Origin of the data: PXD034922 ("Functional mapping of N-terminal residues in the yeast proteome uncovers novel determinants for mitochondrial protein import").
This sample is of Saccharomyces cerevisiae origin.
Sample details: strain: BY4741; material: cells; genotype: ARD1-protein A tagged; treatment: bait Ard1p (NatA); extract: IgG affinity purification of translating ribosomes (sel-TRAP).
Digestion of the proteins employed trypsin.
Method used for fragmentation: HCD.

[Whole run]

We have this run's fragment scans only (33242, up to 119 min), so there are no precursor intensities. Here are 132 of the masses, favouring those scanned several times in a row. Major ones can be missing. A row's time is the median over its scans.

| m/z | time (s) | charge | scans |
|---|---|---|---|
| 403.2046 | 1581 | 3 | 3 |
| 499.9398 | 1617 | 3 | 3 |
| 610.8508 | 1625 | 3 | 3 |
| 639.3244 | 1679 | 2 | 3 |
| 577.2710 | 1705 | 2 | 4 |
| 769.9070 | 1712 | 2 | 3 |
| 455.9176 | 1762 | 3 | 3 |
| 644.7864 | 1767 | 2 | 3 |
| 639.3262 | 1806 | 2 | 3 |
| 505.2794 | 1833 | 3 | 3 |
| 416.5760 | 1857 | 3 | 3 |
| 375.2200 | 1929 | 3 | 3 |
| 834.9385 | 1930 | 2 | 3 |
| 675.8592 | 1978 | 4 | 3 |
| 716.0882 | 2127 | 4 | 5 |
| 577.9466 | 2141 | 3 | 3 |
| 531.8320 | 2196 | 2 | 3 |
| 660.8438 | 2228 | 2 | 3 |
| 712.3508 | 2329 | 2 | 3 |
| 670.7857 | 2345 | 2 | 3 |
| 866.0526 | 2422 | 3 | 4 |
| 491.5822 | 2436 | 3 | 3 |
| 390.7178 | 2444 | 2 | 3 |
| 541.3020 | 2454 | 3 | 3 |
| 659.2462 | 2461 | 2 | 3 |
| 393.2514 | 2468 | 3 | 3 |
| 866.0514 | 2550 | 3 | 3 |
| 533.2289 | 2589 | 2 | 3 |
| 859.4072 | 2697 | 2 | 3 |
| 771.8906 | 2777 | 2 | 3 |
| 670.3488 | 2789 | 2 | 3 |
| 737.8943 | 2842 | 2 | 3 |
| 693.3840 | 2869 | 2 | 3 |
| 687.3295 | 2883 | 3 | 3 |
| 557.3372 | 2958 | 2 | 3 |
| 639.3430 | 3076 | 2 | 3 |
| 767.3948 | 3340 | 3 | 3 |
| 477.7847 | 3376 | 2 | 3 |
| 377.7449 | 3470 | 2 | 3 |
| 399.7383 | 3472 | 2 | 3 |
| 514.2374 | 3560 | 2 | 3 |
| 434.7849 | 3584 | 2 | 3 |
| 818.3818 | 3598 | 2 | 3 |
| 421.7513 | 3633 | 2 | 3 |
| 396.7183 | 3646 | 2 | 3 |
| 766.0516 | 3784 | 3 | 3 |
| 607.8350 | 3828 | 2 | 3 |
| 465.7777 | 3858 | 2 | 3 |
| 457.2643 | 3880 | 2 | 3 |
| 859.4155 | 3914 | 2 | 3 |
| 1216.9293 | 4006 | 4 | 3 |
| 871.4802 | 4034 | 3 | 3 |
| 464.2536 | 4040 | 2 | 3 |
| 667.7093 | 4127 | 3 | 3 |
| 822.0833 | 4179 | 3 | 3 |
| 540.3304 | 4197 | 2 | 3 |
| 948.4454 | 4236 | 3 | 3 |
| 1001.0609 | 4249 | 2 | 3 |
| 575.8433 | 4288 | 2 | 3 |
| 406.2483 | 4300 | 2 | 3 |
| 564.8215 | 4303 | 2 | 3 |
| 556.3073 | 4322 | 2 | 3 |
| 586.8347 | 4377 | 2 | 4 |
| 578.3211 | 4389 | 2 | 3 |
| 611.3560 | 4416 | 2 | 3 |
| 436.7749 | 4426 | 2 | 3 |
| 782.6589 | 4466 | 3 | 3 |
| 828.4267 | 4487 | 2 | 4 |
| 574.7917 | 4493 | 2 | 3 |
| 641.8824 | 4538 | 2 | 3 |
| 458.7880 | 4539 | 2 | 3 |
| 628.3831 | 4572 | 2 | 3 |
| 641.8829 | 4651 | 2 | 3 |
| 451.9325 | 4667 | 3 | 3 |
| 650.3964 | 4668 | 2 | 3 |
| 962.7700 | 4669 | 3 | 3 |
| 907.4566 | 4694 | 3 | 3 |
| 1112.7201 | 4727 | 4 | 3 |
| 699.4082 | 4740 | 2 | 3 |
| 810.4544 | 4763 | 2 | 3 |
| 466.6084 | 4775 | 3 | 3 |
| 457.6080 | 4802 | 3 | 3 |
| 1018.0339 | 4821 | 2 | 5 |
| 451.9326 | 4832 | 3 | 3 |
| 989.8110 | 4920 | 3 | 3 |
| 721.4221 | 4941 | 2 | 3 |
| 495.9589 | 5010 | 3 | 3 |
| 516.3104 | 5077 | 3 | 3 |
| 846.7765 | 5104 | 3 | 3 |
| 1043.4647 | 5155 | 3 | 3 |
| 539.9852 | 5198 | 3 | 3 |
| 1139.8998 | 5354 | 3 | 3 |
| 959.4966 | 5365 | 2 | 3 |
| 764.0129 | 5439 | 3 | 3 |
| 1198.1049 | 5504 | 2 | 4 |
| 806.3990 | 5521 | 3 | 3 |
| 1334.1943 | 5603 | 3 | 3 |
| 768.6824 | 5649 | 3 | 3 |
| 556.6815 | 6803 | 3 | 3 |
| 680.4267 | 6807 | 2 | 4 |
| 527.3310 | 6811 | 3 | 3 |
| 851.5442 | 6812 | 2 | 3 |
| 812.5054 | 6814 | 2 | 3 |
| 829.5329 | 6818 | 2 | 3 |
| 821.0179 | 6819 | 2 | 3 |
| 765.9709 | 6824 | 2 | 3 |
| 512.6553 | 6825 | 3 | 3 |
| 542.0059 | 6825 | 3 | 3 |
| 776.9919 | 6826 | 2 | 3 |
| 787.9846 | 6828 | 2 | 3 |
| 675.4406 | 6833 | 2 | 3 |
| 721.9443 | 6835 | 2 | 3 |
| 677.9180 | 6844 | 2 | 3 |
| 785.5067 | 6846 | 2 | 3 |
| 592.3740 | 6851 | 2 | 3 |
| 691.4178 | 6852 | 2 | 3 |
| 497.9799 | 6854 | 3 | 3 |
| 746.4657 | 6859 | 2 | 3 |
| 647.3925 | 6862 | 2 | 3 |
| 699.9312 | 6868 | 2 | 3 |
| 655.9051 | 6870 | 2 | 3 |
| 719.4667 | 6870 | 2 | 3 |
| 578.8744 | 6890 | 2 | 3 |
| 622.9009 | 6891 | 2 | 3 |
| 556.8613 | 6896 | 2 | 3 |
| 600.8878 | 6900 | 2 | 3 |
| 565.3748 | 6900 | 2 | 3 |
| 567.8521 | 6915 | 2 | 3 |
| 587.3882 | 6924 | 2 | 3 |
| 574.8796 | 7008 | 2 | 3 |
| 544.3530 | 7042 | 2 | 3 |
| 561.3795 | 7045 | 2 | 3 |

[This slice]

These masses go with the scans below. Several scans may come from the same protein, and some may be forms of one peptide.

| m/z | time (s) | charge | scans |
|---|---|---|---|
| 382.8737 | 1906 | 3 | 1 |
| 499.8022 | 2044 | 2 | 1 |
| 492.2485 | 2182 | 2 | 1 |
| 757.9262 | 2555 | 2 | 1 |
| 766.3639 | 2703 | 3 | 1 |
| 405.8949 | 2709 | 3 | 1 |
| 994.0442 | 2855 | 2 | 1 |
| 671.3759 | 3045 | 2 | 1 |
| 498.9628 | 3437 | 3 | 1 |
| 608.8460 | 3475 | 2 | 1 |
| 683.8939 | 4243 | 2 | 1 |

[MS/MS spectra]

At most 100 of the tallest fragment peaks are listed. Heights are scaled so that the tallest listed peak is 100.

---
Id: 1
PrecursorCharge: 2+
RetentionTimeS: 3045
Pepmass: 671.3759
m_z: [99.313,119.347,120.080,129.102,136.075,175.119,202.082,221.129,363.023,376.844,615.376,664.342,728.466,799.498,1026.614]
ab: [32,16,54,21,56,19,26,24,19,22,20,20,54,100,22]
Peak assignments: 175.119 [y1] | 615.376 [y5] | 728.466 [y6] | 799.498 [y7] | 1026.614 [y9] | 202.082 [b2]
Candidate sequences:
1) NSNNLAIVELVR	almost certain
Protein: Pre-mRNA-splicing helicase BRR2 (BRR2, P32639)

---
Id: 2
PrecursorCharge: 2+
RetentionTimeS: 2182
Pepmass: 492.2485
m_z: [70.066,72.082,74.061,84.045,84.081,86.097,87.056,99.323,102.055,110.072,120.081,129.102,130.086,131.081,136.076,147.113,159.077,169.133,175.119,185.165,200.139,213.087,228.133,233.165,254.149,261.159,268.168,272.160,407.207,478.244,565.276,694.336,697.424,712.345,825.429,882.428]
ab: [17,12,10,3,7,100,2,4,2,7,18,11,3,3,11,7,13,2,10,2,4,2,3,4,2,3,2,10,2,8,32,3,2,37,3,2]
Peak assignments: 175.119 [y1] | 407.207 [y3] | 478.244 [y4] | 565.276 [y5] | 712.345 [y6] | 825.429 [y7] | 159.077 [b2] | 272.160 [b3] | 694.336 [y6-H2O] | 254.149 [b3-H2O] | 74.061 [a1] | 131.081 [a2] | 233.165 [LF-CO internal] | 261.159 [LF internal] | 86.097 [imm. L/I] | 120.081 [imm. F]
Candidate sequences:
1) TGLFSATMR	highly likely
Protein: ATP-dependent rRNA helicase SPB4 (SPB4, P25808)

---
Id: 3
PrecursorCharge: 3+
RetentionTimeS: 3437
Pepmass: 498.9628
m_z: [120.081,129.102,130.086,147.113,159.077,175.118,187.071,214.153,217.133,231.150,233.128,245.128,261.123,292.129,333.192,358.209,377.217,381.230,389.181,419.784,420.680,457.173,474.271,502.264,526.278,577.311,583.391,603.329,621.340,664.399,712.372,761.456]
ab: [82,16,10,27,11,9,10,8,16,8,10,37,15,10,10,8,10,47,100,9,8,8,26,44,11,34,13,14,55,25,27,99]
Peak assignments: 147.113 [y1] | 664.399 [y5] | 761.456 [y6] | 381.230 [y6^2] | 377.217 [b3] | 474.271 [b4] | 621.340 [b5] | 129.102 [y1-H2O] | 130.086 [y1-NH3] | 603.329 [b5-H2O] | 217.133 [FP-CO internal] | 233.128 [PY-CO internal] | 245.128 [FP internal] | 261.123 [PY internal] | 292.129 [YQ internal] | 389.181 [PYQ internal] | 502.264 [LPYQ internal] | 120.081 [imm. F]
Candidate sequences:
1) KTFPFLPYQILK	almost certain
Protein: Delta(24(24(1)))-sterol reductase ERG4 (ERG4, P25340)

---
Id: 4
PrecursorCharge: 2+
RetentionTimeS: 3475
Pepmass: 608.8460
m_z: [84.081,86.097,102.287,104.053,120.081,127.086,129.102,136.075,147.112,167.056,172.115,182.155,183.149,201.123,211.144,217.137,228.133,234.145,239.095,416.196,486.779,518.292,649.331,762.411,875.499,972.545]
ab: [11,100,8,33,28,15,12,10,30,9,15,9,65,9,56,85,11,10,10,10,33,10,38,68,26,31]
Peak assignments: 147.112 [y1] | 234.145 [y2] | 518.292 [y5] | 649.331 [y6] | 762.411 [y7] | 875.499 [y8] | 972.545 [y9] | 486.779 [y9^2] | 129.102 [y1-H2O] | 217.137 [a2] | 183.149 [LP-CO internal] | 201.123 [LS internal] | 211.144 [LP internal] | 416.196 [LMNG internal] | 84.081 [imm. K-NH3] | 86.097 [imm. L/I] | 104.053 [imm. M]
Candidate sequences:
1) MLPLLMNGLSK	almost certain
Protein: SED5-binding protein 2 (SFB2, P53953)

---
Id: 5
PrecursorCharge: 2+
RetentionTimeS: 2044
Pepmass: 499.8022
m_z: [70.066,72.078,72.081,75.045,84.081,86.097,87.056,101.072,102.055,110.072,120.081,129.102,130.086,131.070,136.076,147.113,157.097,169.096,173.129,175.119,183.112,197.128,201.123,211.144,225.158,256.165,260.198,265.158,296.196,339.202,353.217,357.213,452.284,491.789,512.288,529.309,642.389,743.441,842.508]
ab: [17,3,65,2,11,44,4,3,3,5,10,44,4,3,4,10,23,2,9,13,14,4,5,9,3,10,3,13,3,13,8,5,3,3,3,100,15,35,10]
Peak assignments: 175.119 [y1] | 529.309 [y5] | 265.158 [y5^2] | 642.389 [y6] | 743.441 [y7] | 842.508 [y8] | 157.097 [b2] | 256.165 [b3] | 357.213 [b4] | 339.202 [b4-H2O] | 452.284 [b5-H2O] | 129.102 [a2] | 169.096 [PA internal] | 173.129 [VT-CO internal] | 183.112 [VT-H2O internal] | 201.123 [VT internal] | 211.144 [LP internal] | 70.066 [imm. P] | 72.081 [imm. V] | 86.097 [imm. L/I]
Candidate sequences:
1) GVVTLPASVR	almost certain
Protein: Translation initiation factor RLI1 (RLI1, Q03195)

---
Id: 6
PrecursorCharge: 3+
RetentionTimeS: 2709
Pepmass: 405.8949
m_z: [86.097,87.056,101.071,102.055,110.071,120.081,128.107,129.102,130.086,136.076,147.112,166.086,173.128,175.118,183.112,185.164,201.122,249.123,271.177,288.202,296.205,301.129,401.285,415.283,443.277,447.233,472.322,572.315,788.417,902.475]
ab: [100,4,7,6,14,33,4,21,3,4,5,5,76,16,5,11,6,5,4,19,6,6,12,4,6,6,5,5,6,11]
Peak assignments: 147.112 [y1] | 447.233 [y3] | 902.475 [y7] | 201.122 [b2] | 129.102 [y1-H2O] | 130.086 [y1-NH3] | 183.112 [b2-H2O] | 173.128 [a2] | 301.129 [HY internal] | 86.097 [imm. L/I] | 87.056 [imm. N] | 110.071 [imm. H] | 136.076 [imm. Y]
Candidate sequences:
1) TVINDLLHYK	highly likely
Protein: Minichromosome maintenance protein 10 (MCM10, P32354)

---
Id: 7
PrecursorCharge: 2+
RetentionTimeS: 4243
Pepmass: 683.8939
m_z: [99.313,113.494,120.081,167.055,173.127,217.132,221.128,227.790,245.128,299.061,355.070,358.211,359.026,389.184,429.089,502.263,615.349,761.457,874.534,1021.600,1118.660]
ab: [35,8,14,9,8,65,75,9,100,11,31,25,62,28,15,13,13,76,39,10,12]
Peak assignments: 761.457 [y6] | 874.534 [y7] | 1021.600 [y8] | 1118.660 [y9] | 221.128 [a2] | 358.211 [PFL internal] | 389.184 [PYQ internal] | 502.263 [LPYQ internal] | 615.349 [PYQIL internal] | 120.081 [imm. F]
Candidate sequences:
1) TFPFLPYQILK	highly likely
Protein: Delta(24(24(1)))-sterol reductase ERG4 (ERG4, P25340)

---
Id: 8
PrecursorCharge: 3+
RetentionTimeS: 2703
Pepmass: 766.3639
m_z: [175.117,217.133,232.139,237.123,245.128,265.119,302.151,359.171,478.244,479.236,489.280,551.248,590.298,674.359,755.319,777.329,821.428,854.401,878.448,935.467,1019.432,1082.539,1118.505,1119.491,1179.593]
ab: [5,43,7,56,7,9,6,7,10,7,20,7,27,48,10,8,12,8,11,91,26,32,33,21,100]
Peak assignments: 175.117 [y1] | 232.139 [y2] | 489.280 [y5] | 674.359 [y7] | 821.428 [y8] | 878.448 [y9] | 935.467 [y10] | 1082.539 [y11] | 1179.593 [y12] | 590.298 [y12^2] | 265.119 [b2] | 777.329 [b6] | 1019.432 [b8] | 1118.505 [b9] | 551.248 [b9-NH3^2] | 237.123 [a2] | 217.133 [PF-CO internal] | 245.128 [PF internal] | 302.151 [PFG internal] | 359.171 [PFGG internal] | 479.236 [HQNV internal]
Candidate sequences:
1) TYNNFHQNVPFGGFGQSGIGR	almost certain
Protein: Aldehyde dehydrogenase 5, mitochondrial (ALD5, P40047)

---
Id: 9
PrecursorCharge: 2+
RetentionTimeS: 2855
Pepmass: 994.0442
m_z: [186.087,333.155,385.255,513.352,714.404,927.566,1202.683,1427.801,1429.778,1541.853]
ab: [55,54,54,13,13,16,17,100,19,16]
Peak assignments: 385.255 [y3] | 513.352 [y4] | 927.566 [y8] | 1202.683 [y10] | 1427.801 [y12] | 714.404 [y12^2] | 1541.853 [y13] | 186.087 [b2] | 333.155 [b3]
Candidate sequences:
1) GQFLNPQFQTDVVKPLR	almost certain
Protein: Translation initiation factor RLI1 (RLI1, Q03195)

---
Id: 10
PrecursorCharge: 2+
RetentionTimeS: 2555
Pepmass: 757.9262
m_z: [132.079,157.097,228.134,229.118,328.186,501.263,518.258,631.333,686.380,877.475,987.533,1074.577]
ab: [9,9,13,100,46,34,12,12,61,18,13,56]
Peak assignments: 686.380 [y7] | 1074.577 [y11] | 229.118 [b2] | 328.186 [b3] | 228.134 [GIG internal]
Candidate sequences:
1) VEVISSTLPNTGIGK	highly likely
Protein: SED5-binding protein 2 (SFB2, P53953)

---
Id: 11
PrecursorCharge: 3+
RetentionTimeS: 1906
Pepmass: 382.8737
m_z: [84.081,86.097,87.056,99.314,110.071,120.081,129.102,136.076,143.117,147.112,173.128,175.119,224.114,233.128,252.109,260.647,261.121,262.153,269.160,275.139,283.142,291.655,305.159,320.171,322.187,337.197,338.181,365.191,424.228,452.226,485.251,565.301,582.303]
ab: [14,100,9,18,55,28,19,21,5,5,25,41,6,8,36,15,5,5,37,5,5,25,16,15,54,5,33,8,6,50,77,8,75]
Peak assignments: 175.119 [y1] | 322.187 [y2] | 485.251 [y3] | 582.303 [y4] | 291.655 [y4^2] | 338.181 [b3] | 452.226 [b4] | 305.159 [y2-NH3] | 283.142 [y4-NH3^2] | 320.171 [b3-H2O] | 173.128 [a2] | 424.228 [a4] | 224.114 [HN-CO internal] | 233.128 [PY-CO internal] | 252.109 [HN internal] | 261.121 [PY internal] | 365.191 [IHN internal] | 86.097 [imm. L/I] | 87.056 [imm. N] | 110.071 [imm. H] | 120.081 [imm. F] | 136.076 [imm. Y]
Candidate sequences:
1) SIHNLPYFR	almost certain
Protein: E3 ubiquitin-protein ligase UBR1 (UBR1, P19812)

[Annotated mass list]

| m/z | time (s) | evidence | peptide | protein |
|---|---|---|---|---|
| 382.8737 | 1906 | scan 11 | SIHNLPYFR | UBR1 |
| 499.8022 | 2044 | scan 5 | GVVTLPASVR | RLI1 |
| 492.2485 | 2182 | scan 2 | TGLFSATMR | SPB4 |
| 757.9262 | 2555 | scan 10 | VEVISSTLPNTGIGK | SFB2 |
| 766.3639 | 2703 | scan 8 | TYNNFHQNVPFGGFGQSGIGR | ALD5 |
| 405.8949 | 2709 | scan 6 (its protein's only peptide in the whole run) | TVINDLLHYK | MCM10 (rests on one peptide) |
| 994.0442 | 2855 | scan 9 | GQFLNPQFQTDVVKPLR | RLI1 |
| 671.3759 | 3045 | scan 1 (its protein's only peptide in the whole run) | NSNNLAIVELVR | BRR2 (rests on one peptide) |
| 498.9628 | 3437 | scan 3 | KTFPFLPYQILK | ERG4 |
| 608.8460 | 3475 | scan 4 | MLPLLMNGLSK | SFB2 |
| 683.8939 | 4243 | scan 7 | TFPFLPYQILK | ERG4 |

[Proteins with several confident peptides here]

- Scans 3 and 7: 2 peptides of Delta(24(24(1)))-sterol reductase ERG4 (ERG4, P25340). These scans cover residues 368-379 of its 473 residues.
- Scans 4 and 10: 2 peptides of SED5-binding protein 2 (SFB2, P53953). These scans cover residues 398-412 and 665-675 of its 876 residues.
- Scans 5 and 9: 2 peptides of Translation initiation factor RLI1 (RLI1, Q03195). These scans cover residues 302-311 and 440-456 of its 608 residues.